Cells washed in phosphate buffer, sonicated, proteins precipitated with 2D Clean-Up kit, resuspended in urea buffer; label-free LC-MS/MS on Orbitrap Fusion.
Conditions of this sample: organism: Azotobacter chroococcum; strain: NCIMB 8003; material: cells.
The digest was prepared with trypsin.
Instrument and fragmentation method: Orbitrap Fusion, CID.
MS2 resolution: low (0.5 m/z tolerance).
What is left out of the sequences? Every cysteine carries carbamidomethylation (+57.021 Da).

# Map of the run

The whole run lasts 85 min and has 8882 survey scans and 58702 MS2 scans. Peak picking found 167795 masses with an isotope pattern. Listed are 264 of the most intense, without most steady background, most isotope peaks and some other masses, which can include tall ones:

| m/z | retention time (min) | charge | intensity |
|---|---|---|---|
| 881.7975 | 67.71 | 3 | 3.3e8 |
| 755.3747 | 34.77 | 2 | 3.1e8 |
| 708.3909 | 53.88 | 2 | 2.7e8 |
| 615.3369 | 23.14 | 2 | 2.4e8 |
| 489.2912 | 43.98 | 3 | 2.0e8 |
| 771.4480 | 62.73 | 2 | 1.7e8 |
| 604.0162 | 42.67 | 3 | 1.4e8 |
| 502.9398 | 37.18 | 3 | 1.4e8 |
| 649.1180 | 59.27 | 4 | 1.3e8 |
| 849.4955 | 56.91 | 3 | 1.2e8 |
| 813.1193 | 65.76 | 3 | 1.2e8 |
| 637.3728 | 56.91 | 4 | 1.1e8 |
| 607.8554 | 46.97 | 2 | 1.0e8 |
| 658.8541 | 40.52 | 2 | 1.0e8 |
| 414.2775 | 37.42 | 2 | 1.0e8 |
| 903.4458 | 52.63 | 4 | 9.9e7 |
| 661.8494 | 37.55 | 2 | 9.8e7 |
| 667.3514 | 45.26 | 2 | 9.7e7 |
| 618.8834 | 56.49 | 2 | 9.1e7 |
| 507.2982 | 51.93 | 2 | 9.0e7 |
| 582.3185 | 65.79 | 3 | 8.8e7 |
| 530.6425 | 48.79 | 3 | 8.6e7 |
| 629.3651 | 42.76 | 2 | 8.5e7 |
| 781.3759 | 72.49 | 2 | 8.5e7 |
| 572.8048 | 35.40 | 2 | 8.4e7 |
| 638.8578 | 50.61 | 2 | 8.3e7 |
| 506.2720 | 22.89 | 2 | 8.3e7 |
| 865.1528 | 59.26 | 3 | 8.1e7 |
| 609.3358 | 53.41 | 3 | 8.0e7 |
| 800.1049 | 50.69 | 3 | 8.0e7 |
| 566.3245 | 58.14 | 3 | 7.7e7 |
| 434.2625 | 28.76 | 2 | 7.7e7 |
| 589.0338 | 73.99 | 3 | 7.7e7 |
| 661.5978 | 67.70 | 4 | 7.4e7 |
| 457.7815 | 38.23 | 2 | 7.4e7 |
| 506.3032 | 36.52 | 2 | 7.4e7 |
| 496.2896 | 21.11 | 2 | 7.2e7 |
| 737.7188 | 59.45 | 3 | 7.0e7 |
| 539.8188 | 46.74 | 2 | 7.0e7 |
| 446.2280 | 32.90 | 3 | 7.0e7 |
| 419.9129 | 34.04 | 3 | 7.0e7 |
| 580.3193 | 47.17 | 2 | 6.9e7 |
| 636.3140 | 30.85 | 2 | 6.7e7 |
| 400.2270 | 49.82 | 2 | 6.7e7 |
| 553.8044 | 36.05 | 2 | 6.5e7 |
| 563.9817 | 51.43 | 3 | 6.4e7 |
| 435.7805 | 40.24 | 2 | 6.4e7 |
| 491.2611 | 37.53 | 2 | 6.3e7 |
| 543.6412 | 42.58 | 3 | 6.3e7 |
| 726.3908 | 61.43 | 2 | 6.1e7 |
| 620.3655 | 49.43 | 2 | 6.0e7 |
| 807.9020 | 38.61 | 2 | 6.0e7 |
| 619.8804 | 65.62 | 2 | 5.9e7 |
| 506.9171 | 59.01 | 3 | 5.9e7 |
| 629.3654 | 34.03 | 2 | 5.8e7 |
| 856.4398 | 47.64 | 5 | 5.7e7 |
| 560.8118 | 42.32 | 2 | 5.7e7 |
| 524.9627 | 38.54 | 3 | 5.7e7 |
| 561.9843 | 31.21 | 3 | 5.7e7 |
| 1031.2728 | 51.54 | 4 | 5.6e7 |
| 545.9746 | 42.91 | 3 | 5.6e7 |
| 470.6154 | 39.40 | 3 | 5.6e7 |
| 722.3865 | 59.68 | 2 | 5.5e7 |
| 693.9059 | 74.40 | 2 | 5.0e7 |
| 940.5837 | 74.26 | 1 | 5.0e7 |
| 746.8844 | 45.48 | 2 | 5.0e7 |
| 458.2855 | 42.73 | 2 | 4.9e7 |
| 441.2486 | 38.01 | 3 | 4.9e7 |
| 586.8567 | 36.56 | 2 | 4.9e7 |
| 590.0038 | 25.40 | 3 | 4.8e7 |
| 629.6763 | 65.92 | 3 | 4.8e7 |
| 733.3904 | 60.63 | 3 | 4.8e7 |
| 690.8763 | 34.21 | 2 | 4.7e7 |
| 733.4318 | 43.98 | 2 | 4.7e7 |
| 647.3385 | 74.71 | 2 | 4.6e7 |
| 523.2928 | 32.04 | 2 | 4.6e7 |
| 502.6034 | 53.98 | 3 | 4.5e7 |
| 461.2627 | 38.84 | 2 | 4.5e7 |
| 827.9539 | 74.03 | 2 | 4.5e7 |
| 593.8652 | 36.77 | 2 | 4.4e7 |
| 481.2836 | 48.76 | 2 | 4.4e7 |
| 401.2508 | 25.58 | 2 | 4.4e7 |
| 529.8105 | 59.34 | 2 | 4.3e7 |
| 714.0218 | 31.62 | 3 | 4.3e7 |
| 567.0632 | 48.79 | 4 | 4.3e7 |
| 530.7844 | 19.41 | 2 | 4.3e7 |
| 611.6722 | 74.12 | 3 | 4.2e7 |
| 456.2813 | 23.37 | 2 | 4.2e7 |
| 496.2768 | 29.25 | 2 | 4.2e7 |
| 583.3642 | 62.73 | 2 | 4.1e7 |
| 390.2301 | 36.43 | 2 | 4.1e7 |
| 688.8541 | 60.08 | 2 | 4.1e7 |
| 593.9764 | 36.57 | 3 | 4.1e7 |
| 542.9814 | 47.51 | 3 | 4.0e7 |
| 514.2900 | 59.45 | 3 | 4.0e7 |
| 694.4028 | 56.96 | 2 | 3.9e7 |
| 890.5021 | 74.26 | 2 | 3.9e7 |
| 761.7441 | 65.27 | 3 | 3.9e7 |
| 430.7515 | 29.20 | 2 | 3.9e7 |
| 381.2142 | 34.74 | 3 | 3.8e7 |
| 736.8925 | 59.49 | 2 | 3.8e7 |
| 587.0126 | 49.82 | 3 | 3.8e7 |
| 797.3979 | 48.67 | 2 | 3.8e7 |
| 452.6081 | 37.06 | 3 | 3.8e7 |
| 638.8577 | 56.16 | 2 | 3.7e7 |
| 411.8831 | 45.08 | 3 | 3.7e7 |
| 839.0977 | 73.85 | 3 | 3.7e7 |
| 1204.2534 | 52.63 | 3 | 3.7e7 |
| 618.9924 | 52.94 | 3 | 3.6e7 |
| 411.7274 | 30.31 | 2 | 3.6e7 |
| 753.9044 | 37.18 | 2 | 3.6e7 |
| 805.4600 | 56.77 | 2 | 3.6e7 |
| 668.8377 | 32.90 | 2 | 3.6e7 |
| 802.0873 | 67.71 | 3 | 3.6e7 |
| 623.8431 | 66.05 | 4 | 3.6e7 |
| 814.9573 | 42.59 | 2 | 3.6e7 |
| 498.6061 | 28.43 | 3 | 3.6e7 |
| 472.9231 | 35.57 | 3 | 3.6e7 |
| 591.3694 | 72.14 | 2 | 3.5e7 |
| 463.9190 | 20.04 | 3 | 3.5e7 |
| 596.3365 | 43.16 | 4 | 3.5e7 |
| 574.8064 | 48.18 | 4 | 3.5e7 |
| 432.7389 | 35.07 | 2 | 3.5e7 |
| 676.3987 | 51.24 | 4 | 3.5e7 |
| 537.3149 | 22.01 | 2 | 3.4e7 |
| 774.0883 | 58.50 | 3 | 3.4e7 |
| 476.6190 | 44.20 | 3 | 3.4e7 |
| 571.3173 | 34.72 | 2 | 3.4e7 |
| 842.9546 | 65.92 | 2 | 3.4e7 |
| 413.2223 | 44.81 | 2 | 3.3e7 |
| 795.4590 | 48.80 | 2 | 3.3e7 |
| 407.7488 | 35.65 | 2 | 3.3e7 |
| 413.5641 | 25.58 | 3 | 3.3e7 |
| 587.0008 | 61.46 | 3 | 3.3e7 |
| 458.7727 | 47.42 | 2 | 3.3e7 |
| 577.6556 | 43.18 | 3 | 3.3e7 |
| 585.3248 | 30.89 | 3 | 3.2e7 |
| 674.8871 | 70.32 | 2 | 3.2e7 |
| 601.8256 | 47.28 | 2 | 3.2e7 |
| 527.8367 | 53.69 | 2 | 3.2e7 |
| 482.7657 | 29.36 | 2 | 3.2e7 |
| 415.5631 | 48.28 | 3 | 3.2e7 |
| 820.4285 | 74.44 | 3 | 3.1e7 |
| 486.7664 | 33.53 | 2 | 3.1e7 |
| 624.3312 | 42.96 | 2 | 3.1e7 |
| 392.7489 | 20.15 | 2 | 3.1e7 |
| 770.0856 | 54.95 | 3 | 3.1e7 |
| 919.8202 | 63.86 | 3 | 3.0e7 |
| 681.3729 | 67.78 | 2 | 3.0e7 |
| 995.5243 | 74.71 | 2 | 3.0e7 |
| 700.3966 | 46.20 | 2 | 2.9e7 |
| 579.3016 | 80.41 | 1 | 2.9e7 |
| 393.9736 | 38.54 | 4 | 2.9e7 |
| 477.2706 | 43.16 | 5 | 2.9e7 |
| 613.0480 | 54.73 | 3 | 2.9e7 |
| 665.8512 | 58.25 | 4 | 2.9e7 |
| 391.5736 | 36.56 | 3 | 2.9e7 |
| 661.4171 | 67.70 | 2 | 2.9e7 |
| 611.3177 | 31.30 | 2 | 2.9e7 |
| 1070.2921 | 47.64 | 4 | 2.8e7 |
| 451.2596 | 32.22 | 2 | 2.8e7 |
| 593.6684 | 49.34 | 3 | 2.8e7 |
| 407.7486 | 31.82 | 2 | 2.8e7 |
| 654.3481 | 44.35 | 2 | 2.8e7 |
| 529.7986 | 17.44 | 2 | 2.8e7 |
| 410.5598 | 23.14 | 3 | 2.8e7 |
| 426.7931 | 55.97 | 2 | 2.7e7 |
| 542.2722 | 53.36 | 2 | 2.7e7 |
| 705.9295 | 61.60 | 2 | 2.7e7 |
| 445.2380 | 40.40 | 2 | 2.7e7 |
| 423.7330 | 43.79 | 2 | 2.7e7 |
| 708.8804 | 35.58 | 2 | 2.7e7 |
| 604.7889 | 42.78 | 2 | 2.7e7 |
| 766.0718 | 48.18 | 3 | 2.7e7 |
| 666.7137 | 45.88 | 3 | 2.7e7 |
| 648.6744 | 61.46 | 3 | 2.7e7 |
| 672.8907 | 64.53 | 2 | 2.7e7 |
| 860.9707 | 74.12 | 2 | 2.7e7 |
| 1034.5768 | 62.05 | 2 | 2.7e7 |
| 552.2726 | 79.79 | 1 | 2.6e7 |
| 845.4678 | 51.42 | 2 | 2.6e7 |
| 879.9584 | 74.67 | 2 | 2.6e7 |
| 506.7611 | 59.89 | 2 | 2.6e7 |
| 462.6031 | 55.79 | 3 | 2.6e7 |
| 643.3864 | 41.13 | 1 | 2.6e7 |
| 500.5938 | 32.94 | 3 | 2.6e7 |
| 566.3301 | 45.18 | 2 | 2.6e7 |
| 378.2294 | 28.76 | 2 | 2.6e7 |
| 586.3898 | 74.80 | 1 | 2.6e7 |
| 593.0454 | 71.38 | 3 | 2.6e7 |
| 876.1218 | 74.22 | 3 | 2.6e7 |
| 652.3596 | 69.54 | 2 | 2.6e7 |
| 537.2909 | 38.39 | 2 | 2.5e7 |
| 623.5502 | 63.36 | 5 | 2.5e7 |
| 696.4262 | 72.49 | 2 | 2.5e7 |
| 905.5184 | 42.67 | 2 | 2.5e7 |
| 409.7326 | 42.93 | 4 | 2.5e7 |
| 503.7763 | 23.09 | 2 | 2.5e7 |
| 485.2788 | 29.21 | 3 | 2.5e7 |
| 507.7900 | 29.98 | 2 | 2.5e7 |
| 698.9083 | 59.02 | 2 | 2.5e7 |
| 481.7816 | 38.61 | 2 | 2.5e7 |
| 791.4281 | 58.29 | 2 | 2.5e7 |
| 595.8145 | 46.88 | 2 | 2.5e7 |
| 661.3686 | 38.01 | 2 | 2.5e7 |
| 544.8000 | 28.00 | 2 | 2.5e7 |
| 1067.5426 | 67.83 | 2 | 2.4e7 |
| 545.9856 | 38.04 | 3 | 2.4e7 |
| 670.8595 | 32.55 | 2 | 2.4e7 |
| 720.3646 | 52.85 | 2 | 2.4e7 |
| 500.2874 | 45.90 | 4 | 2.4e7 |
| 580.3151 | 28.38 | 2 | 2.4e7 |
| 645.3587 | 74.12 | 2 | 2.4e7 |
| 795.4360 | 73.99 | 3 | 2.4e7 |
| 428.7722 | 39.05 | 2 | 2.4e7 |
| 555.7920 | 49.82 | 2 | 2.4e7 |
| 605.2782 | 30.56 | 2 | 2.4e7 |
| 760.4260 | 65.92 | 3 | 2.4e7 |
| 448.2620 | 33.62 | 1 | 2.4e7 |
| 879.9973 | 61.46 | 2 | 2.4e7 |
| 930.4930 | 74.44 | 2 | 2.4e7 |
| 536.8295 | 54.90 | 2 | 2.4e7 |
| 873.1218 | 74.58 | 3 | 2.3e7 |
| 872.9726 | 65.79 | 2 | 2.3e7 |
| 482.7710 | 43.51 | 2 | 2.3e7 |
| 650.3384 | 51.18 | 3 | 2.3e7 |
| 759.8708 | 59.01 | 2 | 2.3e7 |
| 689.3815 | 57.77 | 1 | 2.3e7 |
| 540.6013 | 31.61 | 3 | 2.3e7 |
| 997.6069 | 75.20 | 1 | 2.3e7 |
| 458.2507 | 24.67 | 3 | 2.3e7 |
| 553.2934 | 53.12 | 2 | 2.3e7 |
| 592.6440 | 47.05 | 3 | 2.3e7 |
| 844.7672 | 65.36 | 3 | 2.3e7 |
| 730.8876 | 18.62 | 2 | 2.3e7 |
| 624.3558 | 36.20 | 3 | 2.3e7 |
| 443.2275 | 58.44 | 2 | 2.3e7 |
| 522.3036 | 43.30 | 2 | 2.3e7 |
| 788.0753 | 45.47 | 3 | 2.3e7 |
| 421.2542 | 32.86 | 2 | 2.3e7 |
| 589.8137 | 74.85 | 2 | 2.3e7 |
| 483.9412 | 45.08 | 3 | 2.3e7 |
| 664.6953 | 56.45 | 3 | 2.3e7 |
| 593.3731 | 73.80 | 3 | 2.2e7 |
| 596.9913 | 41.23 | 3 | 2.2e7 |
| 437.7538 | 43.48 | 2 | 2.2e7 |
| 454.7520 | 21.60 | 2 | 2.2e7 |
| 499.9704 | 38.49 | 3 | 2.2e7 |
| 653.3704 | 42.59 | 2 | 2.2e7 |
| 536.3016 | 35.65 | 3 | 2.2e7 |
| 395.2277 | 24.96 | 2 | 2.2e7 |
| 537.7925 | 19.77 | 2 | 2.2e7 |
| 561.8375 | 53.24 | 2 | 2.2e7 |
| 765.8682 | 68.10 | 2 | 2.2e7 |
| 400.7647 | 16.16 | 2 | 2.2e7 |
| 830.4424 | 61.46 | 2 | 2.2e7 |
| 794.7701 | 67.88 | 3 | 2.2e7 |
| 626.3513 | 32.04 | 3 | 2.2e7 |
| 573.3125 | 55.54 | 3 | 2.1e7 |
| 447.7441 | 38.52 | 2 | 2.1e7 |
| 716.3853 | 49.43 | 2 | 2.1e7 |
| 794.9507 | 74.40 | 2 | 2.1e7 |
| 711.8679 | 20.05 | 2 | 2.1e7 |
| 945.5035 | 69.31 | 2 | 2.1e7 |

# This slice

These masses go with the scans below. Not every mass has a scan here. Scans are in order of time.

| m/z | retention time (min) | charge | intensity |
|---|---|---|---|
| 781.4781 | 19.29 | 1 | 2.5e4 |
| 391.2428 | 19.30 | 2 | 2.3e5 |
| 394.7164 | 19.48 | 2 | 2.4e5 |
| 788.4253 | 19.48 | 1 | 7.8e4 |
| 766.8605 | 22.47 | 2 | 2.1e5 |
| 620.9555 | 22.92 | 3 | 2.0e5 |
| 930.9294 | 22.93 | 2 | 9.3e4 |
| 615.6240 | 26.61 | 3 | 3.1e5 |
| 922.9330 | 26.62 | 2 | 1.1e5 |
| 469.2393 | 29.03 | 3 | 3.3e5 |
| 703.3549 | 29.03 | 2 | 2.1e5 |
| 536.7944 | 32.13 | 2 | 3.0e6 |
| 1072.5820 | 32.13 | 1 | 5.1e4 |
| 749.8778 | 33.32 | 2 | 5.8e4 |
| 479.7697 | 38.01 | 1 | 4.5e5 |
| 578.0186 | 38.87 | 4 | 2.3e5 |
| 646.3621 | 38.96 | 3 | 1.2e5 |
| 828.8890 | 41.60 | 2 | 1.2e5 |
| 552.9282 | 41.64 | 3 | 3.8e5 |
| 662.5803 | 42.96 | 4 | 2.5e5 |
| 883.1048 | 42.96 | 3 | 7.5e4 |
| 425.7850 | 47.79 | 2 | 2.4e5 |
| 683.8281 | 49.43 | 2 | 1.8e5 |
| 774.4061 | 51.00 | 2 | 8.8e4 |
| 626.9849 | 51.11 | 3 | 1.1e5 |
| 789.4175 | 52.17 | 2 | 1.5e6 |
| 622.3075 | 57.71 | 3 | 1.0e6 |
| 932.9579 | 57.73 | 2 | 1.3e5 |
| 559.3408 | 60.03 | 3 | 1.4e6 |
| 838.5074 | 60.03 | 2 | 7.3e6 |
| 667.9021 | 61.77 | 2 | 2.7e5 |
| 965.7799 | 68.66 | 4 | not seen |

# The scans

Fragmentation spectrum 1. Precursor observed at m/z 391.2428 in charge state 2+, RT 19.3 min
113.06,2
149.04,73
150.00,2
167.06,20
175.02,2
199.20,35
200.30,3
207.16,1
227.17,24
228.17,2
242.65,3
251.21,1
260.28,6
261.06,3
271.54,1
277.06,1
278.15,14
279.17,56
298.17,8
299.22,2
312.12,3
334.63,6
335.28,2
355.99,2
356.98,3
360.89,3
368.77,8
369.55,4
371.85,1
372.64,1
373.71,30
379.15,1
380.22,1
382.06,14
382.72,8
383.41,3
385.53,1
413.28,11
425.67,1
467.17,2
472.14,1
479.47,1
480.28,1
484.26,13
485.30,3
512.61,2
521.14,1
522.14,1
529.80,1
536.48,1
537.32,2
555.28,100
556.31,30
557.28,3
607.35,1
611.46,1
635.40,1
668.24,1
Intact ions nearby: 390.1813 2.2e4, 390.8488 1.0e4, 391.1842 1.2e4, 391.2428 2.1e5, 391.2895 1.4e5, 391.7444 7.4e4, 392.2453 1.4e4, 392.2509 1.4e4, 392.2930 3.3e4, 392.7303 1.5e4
Matched peaks:
199.20	a_2
227.17	b_2
242.65	y_4++
278.15	y_5++
298.17	b_3
312.12	y_2
382.06	precursor-H2O++
413.28	y_3
484.26	y_4
485.30	y_4 13C
537.32	y_5-H2O
555.28	y_5
556.31	y_5 13C
Call: LIAATHR (prob. 0.98)

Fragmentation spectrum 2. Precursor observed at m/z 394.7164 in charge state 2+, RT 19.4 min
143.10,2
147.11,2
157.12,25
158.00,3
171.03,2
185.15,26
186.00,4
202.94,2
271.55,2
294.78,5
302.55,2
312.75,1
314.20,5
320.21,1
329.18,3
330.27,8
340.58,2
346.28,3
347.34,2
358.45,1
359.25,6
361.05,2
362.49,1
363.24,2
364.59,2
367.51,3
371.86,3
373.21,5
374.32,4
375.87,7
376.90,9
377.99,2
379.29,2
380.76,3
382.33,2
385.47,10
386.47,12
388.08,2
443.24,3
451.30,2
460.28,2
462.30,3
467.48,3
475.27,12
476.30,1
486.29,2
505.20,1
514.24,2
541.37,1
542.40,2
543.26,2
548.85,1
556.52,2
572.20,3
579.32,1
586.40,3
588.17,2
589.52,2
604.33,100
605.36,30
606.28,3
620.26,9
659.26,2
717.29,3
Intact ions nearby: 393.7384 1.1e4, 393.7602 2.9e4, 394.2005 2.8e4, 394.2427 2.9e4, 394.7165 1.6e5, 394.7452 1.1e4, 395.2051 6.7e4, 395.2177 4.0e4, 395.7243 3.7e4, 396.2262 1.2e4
Matched peaks:
147.11	y_1
157.12	a_2
185.15	b_2
314.20	b_3
329.18	y_4-NH3
346.28	y_4
359.25	y_7++
385.47	precursor-H2O++
443.24	b_4
475.27	y_5
476.30	y_5 13C
486.29	a_5
586.40	y_6-H2O
604.33	y_6
605.36	y_6 13C
Call: ALEEAGAK (prob. 0.99)

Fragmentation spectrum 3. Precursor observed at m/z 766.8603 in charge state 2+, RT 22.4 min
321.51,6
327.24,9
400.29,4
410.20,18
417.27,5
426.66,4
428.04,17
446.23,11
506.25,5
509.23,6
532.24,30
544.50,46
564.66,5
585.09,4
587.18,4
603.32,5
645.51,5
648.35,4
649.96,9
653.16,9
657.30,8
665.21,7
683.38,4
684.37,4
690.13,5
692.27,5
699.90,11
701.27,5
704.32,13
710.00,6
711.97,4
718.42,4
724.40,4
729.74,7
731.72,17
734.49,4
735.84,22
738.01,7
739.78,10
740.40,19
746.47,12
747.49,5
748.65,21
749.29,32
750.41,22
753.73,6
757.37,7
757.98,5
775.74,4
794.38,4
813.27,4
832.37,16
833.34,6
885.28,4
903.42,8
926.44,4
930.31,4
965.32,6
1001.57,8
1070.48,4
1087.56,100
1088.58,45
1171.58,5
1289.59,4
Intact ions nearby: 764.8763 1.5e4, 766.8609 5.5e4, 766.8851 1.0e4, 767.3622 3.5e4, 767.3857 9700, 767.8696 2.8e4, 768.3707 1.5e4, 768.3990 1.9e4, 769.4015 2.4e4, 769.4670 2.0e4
Matched peaks:
327.24	b_3-H2O
428.04	b_4-H2O
446.23	b_4
532.24	y_5
544.50	y_11++
603.32	y_6
683.38	b_7-H2O
701.27	b_7
704.32	y_7
757.98	precursor-H2O++
832.37	y_8
833.34	y_8 13C
903.42	y_9
930.31	b_9
1001.57	b_10
1070.48	y_11-NH3
1087.56	y_11
1088.58	y_11 13C
1171.58	y_12-NH3
1289.59	y_13
Call: ENTTPSAQTAGENGR (prob. 0.99)

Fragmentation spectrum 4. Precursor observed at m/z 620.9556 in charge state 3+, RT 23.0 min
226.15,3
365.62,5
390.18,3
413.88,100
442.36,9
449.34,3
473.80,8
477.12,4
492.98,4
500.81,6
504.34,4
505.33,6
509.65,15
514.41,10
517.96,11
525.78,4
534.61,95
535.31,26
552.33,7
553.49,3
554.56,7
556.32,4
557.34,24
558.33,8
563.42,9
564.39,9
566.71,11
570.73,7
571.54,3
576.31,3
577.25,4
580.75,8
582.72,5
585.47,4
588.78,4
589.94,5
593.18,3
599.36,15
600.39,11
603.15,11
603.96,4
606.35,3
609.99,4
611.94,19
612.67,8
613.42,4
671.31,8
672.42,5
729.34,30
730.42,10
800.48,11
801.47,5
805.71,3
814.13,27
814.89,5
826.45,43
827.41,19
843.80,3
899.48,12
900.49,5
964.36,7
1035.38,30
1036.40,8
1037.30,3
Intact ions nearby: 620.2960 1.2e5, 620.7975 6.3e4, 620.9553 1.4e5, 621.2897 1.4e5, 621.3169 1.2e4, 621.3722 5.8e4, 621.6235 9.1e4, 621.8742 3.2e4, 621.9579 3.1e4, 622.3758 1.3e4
Matched peaks:
413.88	y_7++
449.34	y_8++
473.80	b_8-H2O++
509.65	b_9-NH3++ or b_9-H2O++
566.71	b_10++
593.18	b_5
729.34	y_6
730.42	y_6 13C
814.13	y_14++
826.45	y_7
827.41	y_7 13C
964.36	b_8
1035.38	b_9
1036.40	b_9 13C
Call: SM(ox)DNEENKAPPVEEQK (prob. 0.90)

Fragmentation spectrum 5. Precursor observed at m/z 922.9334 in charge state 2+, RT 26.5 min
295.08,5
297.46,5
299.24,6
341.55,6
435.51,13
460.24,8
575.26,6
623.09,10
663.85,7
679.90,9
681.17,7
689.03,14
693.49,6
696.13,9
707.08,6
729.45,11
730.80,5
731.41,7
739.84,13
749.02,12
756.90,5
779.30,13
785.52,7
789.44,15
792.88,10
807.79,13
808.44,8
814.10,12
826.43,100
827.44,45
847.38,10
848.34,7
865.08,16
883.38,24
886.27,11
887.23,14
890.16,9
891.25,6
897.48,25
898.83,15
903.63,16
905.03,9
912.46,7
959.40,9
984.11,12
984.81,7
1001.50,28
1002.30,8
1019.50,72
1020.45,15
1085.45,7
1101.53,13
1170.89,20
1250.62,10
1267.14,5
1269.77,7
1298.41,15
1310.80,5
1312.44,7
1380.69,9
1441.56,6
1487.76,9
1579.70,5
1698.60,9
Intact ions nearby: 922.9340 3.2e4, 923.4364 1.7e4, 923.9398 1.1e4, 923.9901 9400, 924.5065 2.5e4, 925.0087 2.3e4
Against scan 4, the neutral mass is about 15.99 Da lighter. The peaks in common include scan 4's y_6, y_7 and y_14++. Moved by the same mass: that scan's b_9 to 1019.50.
Matched peaks:
729.45	y_6
808.44	y_7-H2O
814.10	y_14++
826.43	y_7
827.44	y_7 13C
897.48	y_8
1001.50	b_9-H2O
1019.50	b_9
1020.45	b_9 13C
1250.62	y_11-H2O
1312.44	b_12
1380.69	y_12-NH3
1441.56	b_13
1698.60	b_15
Call: SMDNEENKAPPVEEQK (prob. 0.99)

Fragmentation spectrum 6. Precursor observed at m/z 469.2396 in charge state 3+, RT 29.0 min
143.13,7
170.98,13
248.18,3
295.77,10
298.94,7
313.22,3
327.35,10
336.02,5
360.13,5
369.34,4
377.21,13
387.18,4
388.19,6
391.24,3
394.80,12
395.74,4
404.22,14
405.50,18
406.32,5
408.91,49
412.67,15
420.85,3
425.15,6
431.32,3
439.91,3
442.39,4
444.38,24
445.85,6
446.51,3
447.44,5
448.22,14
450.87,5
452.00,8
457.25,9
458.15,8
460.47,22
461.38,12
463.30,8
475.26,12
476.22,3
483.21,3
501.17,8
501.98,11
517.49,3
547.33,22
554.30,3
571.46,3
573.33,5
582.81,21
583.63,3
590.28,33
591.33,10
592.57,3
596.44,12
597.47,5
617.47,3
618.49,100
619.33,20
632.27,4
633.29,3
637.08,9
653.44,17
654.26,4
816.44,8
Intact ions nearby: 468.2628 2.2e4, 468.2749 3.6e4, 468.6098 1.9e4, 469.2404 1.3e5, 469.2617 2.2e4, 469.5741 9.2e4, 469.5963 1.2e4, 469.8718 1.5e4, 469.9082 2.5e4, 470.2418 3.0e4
Matched peaks:
143.13	b_2
295.77	y_5++
327.35	b_7++
377.21	y_6++
387.18	y_3-NH3
404.22	y_3
408.91	b_8++
457.25	y_4-H2O or b_9-H2O++
463.30	precursor-H2O+++
475.26	y_4
476.22	y_4 13C
483.21	b_5
501.98	b_10++
554.30	y_10++
590.28	y_5
591.33	y_5 13C
596.44	b_6
597.47	b_6 13C
637.08	b_12++
653.44	b_7
654.26	b_7 13C
816.44	b_8
Call: AARPSLGYDANRD (prob. 0.99)

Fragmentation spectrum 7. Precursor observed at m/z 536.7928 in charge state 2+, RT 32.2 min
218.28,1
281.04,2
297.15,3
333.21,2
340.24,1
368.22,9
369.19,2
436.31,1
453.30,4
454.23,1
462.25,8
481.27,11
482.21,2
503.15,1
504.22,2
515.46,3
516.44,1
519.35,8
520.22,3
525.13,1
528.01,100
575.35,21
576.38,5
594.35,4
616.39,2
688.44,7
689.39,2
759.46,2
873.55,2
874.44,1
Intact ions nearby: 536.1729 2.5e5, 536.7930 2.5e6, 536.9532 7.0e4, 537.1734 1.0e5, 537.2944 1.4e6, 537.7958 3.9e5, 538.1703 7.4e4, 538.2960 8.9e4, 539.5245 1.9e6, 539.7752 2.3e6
Matched peaks:
297.15	b_3-NH3
333.21	y_3
368.22	b_4-NH3
369.19	b_4-NH3 13C
462.25	y_4
481.27	b_5-NH3
482.21	b_5-NH3 13C
528.01	precursor-H2O++
575.35	y_5
576.38	y_5 13C
594.35	b_6-NH3
688.44	y_6
689.39	y_6 13C
873.55	y_8
874.44	y_8 13C
Call: QANAIIEDAK (prob. 0.99)

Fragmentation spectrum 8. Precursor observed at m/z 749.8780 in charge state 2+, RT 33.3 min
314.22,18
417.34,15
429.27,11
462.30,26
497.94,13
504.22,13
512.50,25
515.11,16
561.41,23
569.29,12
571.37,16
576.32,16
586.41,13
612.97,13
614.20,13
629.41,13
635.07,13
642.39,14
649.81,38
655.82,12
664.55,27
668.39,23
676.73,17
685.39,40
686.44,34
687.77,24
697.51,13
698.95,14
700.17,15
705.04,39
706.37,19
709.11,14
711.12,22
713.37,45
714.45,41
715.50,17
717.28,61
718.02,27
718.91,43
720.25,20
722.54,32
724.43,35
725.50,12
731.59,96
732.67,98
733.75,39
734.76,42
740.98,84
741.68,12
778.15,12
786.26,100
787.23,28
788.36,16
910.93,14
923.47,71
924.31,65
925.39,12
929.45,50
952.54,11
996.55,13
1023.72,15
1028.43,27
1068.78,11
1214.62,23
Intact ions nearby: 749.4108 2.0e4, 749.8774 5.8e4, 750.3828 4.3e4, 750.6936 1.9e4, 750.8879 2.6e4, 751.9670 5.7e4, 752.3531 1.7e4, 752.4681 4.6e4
Matched peaks:
314.22	b_3
462.30	y_8++
576.32	b_5
649.81	y_11++
713.37	b_6
740.98	precursor-H2O++
786.26	y_7
787.23	y_7 13C
923.47	y_8
996.55	b_9
Call: AELYVHPADEAQR (prob. 0.99)

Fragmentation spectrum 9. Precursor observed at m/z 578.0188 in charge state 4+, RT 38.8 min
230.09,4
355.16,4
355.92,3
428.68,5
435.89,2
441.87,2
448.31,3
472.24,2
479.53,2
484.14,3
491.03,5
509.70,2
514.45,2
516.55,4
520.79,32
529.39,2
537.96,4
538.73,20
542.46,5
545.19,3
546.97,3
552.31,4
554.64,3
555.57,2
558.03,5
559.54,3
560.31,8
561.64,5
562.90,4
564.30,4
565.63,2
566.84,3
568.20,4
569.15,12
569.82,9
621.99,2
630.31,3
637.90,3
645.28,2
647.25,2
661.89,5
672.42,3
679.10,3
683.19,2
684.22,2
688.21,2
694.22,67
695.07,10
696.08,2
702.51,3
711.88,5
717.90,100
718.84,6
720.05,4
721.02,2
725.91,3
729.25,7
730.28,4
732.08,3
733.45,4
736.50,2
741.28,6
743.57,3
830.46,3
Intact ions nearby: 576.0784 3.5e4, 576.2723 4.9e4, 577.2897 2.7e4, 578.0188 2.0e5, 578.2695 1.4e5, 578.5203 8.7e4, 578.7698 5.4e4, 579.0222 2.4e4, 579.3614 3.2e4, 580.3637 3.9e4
Matched peaks: no ion series assigned
Call: no peptide assigned

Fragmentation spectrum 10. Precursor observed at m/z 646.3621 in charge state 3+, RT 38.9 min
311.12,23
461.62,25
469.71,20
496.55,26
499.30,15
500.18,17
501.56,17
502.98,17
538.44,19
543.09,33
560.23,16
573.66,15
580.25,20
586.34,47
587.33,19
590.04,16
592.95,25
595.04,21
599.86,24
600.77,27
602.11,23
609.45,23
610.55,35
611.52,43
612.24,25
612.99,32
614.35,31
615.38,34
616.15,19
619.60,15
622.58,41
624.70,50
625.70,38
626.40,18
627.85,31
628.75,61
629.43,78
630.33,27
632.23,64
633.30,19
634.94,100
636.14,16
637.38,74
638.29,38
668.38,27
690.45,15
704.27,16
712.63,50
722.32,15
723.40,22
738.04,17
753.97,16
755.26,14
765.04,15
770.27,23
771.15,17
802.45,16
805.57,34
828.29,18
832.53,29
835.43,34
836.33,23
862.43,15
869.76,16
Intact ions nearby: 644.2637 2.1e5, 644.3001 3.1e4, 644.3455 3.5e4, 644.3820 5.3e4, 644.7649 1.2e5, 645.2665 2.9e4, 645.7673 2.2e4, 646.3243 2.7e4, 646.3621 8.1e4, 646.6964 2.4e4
Matched peaks:
311.12	b_3-NH3
543.09	y_10++
586.34	y_6
587.33	y_6 13C
712.63	y_13++
723.40	b_7-NH3
770.27	y_14++
805.57	y_15++
828.29	y_8
869.76	y_16++
Call: QAQADLLLKQNQPAAAEK (prob. 0.90)

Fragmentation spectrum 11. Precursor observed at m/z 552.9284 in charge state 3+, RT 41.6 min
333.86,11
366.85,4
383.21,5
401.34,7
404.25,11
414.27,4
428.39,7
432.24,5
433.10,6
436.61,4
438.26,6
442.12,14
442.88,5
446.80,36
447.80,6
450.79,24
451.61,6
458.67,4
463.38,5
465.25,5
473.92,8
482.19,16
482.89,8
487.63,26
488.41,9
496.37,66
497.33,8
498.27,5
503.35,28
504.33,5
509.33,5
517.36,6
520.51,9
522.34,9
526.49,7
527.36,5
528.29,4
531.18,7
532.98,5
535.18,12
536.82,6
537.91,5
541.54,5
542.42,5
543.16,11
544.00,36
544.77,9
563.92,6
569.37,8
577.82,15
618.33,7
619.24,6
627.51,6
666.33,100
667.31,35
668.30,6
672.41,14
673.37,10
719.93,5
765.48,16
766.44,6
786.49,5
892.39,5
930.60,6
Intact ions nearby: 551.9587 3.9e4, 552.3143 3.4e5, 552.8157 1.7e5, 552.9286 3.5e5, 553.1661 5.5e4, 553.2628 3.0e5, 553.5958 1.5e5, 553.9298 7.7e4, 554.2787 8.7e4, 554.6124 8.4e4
Matched peaks:
333.86	y_5++
366.85	b_6++
404.25	y_3
446.80	b_7++
463.38	y_7++
496.37	b_8++
503.35	y_4
504.33	y_4 13C
520.51	y_8++
577.82	b_9++
618.33	b_5
666.33	y_5
667.31	y_5 13C
765.48	y_6
766.44	y_6 13C
892.39	b_7
Call: CRGIMNCVYVCPK (prob. 0.99)

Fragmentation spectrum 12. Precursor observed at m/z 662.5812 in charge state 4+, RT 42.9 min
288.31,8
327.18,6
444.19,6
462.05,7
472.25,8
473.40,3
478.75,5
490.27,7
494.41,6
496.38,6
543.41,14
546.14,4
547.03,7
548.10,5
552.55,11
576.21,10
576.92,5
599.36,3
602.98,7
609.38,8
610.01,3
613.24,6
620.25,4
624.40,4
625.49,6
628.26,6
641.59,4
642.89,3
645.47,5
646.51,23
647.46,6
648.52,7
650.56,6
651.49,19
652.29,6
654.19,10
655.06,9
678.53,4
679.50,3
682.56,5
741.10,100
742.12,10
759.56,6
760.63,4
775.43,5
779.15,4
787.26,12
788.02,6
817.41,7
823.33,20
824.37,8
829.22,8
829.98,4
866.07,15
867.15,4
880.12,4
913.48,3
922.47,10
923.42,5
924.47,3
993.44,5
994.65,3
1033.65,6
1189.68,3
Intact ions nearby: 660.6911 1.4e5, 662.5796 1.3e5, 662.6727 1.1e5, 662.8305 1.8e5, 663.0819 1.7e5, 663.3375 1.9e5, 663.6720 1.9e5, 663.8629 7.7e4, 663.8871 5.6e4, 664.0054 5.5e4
Matched peaks:
552.55	b_16+++
576.21	b_17+++
609.38	y_17+++
628.26	y_5-H2O
646.51	y_5
647.46	y_5 13C
678.53	y_12++
682.56	b_13++
741.10	y_20+++
759.56	b_15++
775.43	y_6
823.33	b_7
824.37	b_7 13C
829.22	y_15++
922.47	y_7
923.42	y_7 13C
993.44	y_8
Call: LASREEHPATAEAPGHAFEVWERG (prob. 0.99)

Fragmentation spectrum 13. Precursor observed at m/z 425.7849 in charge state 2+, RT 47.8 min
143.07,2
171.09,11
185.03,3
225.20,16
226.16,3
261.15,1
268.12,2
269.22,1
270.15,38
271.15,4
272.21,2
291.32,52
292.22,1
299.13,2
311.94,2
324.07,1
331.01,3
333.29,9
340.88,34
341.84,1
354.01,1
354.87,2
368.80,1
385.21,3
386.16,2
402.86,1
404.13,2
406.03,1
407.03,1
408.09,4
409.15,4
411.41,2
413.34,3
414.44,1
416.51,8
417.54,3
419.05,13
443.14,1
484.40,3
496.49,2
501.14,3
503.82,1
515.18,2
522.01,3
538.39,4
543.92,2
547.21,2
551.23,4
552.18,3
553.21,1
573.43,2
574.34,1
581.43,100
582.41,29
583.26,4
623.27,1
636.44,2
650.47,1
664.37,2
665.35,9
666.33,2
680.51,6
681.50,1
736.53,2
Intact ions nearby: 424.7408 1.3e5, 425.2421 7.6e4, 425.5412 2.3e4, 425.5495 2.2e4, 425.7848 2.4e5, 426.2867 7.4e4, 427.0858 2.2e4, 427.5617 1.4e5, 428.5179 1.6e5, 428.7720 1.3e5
Matched peaks:
171.09	b_2
270.15	b_3
291.32	y_5++
340.88	y_6++
385.21	y_3
484.40	y_4
581.43	y_5
582.41	y_5 13C
680.51	y_6
681.50	y_6 13C
Call: VAVPVLPR (prob. 0.99)

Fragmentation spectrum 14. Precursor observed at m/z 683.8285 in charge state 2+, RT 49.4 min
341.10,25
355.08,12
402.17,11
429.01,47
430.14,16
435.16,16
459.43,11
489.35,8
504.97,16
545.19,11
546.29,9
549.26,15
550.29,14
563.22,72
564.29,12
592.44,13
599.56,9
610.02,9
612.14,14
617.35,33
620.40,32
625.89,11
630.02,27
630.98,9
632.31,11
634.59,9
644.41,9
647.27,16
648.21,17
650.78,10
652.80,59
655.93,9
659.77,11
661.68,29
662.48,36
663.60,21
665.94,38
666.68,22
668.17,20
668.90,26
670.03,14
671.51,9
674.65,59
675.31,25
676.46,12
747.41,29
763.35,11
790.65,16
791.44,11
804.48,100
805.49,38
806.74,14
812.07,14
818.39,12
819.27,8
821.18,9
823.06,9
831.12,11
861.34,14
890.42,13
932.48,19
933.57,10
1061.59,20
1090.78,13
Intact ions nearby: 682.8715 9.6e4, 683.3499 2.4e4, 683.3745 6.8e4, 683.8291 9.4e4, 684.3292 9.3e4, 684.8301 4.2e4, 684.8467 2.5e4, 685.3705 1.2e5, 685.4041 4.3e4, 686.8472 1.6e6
Matched peaks:
402.17	b_3
435.16	y_4
545.19	y_6-H2O
549.26	b_4
563.22	y_6
564.29	y_6 13C
592.44	a_5
617.35	b_12++
620.40	b_5
674.65	precursor-H2O++
747.41	y_8
804.48	b_7
805.49	b_7 13C
818.39	y_9
932.48	b_9
933.57	b_9 13C
1061.59	b_10
Call: LKCFAAIGAEGDD (prob. 0.99)

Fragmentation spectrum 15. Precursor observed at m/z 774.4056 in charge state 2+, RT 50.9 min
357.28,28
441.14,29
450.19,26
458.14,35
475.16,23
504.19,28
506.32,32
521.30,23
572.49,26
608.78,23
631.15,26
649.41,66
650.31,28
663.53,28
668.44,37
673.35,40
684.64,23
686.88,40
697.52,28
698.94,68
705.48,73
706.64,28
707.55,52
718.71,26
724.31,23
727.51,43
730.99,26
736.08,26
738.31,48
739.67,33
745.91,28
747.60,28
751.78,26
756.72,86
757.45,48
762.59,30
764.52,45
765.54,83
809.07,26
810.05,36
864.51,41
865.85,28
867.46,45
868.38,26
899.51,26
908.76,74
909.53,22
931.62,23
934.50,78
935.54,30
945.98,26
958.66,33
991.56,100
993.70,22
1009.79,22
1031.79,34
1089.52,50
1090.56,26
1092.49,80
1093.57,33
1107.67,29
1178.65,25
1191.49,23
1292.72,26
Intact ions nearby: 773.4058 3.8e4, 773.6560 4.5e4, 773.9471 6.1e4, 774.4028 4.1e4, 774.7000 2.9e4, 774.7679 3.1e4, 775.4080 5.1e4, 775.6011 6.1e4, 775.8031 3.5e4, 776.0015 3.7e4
Matched peaks:
357.28	b_3
450.19	y_3
521.30	y_4
649.41	y_5
650.31	y_5 13C
762.59	y_6
765.54	precursor-H2O++
899.51	b_9
934.50	y_8
935.54	y_8 13C
991.56	y_9
1092.49	y_10
1093.57	y_10 13C
1191.49	y_11
Call: LNEVTGGDIQAFQR (prob. 0.99)

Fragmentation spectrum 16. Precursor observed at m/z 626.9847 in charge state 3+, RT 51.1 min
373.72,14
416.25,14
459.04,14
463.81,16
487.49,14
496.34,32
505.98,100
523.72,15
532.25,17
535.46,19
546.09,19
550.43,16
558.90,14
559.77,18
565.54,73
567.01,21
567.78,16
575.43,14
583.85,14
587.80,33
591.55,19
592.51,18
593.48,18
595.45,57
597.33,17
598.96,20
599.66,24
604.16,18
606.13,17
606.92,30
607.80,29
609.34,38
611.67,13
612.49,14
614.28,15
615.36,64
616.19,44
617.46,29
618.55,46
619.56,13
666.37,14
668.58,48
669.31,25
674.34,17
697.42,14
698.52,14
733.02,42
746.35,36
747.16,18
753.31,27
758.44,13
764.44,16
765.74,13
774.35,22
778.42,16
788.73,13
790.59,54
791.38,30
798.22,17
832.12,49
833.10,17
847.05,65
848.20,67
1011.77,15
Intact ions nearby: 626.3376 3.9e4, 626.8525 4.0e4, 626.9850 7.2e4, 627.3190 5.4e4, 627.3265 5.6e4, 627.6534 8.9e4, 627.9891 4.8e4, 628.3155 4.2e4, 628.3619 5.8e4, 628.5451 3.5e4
Matched peaks:
416.25	y_3
487.49	y_4 or b_9-H2O++
496.34	b_9++
597.33	y_5-H2O or b_6-H2O
615.36	y_5
668.58	y_12++
733.02	y_13++
746.35	y_6
747.16	y_6 13C
790.59	y_14++
847.05	y_15++
Call: GELDEAGYRAAMQAQIR (prob. 0.99)

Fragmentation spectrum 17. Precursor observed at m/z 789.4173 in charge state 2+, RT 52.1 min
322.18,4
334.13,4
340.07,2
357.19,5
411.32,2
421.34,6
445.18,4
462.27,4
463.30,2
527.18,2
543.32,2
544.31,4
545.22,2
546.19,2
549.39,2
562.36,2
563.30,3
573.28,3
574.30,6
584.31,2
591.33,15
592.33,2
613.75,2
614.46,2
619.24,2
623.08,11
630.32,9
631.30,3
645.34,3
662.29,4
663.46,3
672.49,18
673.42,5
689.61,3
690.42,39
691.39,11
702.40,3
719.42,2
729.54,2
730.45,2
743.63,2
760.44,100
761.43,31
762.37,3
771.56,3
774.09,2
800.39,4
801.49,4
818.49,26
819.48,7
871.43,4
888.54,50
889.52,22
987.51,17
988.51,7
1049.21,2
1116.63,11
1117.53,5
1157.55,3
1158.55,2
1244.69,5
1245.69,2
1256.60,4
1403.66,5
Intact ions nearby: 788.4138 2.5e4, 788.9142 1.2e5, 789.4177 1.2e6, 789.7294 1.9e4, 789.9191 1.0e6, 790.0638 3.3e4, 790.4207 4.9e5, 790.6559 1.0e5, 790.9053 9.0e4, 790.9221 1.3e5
Matched peaks:
322.18	y_2
334.13	b_3
421.34	y_3
445.18	b_4-NH3
462.27	b_4
549.39	y_4
563.30	a_5
573.28	b_5-H2O
574.30	b_5-NH3
591.33	b_5
592.33	b_5 13C
623.08	y_10++
645.34	y_5-H2O
672.49	y_11++ or b_6-H2O
690.42	b_6
691.39	b_6 13C
760.44	y_6
761.43	y_6 13C
800.39	b_7-H2O
818.49	b_7
819.48	b_7 13C
871.43	y_7-NH3
888.54	y_7
889.52	y_7 13C
987.51	y_8
988.51	y_8 13C
1116.63	y_9
1117.53	y_9 13C
1157.55	b_10
1158.55	b_10 13C
1244.69	y_10
1245.69	y_10 13C
1256.60	b_11
1403.66	b_12
Call: AYVQEVQPNQVFR (prob. 0.99)

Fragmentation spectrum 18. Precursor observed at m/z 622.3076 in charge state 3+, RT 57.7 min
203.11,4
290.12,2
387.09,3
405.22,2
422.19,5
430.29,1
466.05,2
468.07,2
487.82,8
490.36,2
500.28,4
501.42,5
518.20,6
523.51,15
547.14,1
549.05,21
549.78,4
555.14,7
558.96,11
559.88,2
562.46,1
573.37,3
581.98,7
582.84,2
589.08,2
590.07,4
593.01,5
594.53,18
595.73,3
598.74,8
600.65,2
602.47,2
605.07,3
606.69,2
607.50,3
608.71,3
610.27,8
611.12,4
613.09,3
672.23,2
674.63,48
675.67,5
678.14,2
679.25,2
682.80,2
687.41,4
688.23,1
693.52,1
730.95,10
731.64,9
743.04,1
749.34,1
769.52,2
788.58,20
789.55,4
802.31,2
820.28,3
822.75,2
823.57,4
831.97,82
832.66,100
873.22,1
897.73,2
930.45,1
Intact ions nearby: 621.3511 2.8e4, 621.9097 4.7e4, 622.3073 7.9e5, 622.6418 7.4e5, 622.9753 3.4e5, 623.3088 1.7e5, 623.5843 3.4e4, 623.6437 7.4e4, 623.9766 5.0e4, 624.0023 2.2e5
Matched peaks:
203.11	b_2
290.12	b_3
387.09	b_4-H2O
405.22	b_4
487.82	y_9++ or y_14+++
500.28	b_5-H2O
501.42	y_5
518.20	b_5
523.51	y_10++
558.96	y_11++
594.53	y_12++
598.74	y_17+++
674.63	y_13++
678.14	b_6
687.41	y_7
688.23	y_7 13C
730.95	y_14++
788.58	y_15++
802.31	b_8-H2O
820.28	b_8
831.97	y_16++
Call: AMSDLCAAAMRGEAAIAR (prob. 0.99)

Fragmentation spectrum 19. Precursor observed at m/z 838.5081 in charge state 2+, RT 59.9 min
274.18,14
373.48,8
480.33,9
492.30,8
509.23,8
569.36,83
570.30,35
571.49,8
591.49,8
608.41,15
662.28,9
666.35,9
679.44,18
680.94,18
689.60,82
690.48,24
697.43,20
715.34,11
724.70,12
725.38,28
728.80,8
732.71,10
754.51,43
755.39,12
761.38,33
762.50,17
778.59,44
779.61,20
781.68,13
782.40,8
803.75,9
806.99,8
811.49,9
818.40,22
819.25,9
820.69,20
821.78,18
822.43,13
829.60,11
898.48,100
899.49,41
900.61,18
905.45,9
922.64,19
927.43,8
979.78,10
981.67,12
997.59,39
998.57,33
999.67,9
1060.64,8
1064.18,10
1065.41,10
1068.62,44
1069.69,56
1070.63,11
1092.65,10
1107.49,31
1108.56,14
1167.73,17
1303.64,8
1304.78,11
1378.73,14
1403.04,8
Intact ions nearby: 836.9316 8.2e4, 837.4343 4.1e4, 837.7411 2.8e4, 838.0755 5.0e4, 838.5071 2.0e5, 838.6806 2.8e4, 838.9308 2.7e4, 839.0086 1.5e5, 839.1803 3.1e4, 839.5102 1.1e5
Matched peaks:
274.18	y_2
492.30	b_5-NH3
509.23	b_5
569.36	y_5
570.30	y_5 13C
591.49	b_6-NH3
608.41	b_6
679.44	b_7
689.60	y_14++
697.43	y_6
754.51	y_7
755.39	y_7 13C
778.59	b_8
779.61	b_8 13C
818.40	b_9-NH3
819.25	b_9-NH3 13C
829.60	precursor-H2O++
898.48	y_9
899.49	y_9 13C
905.45	b_10-NH3
922.64	b_10
997.59	y_10
1068.62	y_11
1107.49	b_12
1108.56	b_12 13C
1167.73	y_12
1303.64	b_14
Call: LNAPLVAVGSGQPVVVR (prob. 0.99)

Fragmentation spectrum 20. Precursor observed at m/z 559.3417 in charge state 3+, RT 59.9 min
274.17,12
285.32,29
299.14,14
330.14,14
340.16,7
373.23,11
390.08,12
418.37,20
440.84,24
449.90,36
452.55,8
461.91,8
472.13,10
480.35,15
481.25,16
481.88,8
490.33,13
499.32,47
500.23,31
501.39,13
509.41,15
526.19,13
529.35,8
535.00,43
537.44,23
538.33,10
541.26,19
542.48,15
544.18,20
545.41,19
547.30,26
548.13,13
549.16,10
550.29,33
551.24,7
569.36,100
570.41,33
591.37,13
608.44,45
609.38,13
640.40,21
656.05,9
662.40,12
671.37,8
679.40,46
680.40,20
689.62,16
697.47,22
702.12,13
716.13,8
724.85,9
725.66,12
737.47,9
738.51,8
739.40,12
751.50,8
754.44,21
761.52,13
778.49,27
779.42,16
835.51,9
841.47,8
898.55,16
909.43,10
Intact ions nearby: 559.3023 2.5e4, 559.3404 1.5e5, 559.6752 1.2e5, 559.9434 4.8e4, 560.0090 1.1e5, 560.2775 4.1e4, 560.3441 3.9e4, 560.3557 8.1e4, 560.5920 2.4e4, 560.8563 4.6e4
The same neutral mass as scan 19, in a different charge state and at about the same time. The peaks in common include scan 19's b_7, b_8, y_2, y_5, y_6, y_7, y_9 and y_14++.
Matched peaks:
274.17	y_2
285.32	y_5++
299.14	b_3
373.23	y_3
418.37	b_9++
449.90	y_9++
461.91	b_10++
490.33	b_11++ or y_10-H2O++
499.32	y_10++
509.41	b_5
535.00	y_11++
569.36	y_5
570.41	y_5 13C
591.37	b_6-NH3
608.44	b_6
609.38	b_6 13C
662.40	b_7-NH3
679.40	b_7
689.62	y_14++
697.47	y_6
702.12	b_15++
724.85	y_15++
737.47	y_7-NH3
751.50	b_16++
754.44	y_7
778.49	b_8
779.42	b_8 13C
835.51	b_9
841.47	y_8
898.55	y_9
Call: LNAPLVAVGSGQPVVVR (prob. 0.99)

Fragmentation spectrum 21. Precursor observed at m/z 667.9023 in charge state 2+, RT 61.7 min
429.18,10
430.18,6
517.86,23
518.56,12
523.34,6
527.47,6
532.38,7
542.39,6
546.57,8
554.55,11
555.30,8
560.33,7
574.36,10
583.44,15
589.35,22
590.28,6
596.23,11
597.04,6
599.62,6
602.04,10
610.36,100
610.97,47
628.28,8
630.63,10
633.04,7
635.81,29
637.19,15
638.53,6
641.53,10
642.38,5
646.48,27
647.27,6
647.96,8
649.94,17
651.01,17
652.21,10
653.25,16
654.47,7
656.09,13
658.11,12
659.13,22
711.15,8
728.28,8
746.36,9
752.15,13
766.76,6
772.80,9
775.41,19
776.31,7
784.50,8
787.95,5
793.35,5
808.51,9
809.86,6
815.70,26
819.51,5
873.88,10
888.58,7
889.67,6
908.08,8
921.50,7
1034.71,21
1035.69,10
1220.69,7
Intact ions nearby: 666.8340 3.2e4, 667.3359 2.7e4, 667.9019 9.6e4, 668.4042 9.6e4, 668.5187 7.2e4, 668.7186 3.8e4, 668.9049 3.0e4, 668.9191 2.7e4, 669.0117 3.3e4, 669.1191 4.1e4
Matched peaks:
527.47	y_5
546.57	b_10++
555.30	a_5
583.44	b_5
610.36	b_11++
638.53	y_6-NH3
659.13	precursor-H2O++
808.51	b_7
921.50	b_8
1034.71	b_9
1035.69	b_9 13C
Call: LAERLPQLLGQP (prob. 0.99)

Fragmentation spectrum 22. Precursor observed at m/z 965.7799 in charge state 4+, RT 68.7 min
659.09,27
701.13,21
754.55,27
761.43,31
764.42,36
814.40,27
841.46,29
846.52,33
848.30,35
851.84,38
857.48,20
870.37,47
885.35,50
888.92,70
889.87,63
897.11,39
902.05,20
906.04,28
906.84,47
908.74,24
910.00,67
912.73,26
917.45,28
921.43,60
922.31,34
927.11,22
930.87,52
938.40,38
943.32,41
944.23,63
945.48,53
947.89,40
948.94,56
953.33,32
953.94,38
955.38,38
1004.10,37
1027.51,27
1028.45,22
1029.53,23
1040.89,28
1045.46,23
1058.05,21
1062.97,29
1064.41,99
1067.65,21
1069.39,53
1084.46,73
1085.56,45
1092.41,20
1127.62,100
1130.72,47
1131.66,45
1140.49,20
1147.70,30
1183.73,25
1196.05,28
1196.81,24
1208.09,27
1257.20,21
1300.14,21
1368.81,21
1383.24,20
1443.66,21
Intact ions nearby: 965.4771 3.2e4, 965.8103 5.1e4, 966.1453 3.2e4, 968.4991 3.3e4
Matched peaks: no ion series assigned
Call: not identified

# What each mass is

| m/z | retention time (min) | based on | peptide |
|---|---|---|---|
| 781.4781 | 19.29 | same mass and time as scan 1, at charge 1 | LIAATHR |
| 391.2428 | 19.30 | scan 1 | LIAATHR |
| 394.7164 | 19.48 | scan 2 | ALEEAGAK |
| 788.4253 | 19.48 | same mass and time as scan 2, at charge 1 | ALEEAGAK |
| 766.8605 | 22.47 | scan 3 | ENTTPSAQTAGENGR |
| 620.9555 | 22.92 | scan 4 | SM(ox)DNEENKAPPVEEQK |
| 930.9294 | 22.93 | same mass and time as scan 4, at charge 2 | SM(ox)DNEENKAPPVEEQK |
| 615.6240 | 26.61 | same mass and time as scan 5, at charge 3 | SMDNEENKAPPVEEQK |
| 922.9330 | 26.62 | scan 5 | SMDNEENKAPPVEEQK |
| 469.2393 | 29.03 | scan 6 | AARPSLGYDANRD |
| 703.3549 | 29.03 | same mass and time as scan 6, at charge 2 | AARPSLGYDANRD |
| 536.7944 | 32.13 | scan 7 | QANAIIEDAK |
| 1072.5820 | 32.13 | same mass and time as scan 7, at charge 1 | QANAIIEDAK |
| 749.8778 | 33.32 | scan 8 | AELYVHPADEAQR |
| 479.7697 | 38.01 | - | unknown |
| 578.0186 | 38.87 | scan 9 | unknown |
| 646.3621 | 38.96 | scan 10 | QAQADLLLKQNQPAAAEK |
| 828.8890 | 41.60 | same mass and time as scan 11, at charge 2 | CRGIMNCVYVCPK |
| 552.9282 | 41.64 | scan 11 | CRGIMNCVYVCPK |
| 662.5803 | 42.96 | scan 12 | LASREEHPATAEAPGHAFEVWERG |
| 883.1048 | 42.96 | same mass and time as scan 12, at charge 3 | LASREEHPATAEAPGHAFEVWERG |
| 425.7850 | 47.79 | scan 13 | VAVPVLPR |
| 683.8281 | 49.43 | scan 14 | LKCFAAIGAEGDD |
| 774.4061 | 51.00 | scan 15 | LNEVTGGDIQAFQR |
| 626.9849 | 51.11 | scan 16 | GELDEAGYRAAMQAQIR |
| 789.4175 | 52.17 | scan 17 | AYVQEVQPNQVFR |
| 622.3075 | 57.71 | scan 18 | AMSDLCAAAMRGEAAIAR |
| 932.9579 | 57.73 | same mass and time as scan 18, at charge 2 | AMSDLCAAAMRGEAAIAR |
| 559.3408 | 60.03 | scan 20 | LNAPLVAVGSGQPVVVR |
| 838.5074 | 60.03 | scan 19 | LNAPLVAVGSGQPVVVR |
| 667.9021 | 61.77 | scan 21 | LAERLPQLLGQP |
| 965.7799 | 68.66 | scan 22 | unknown |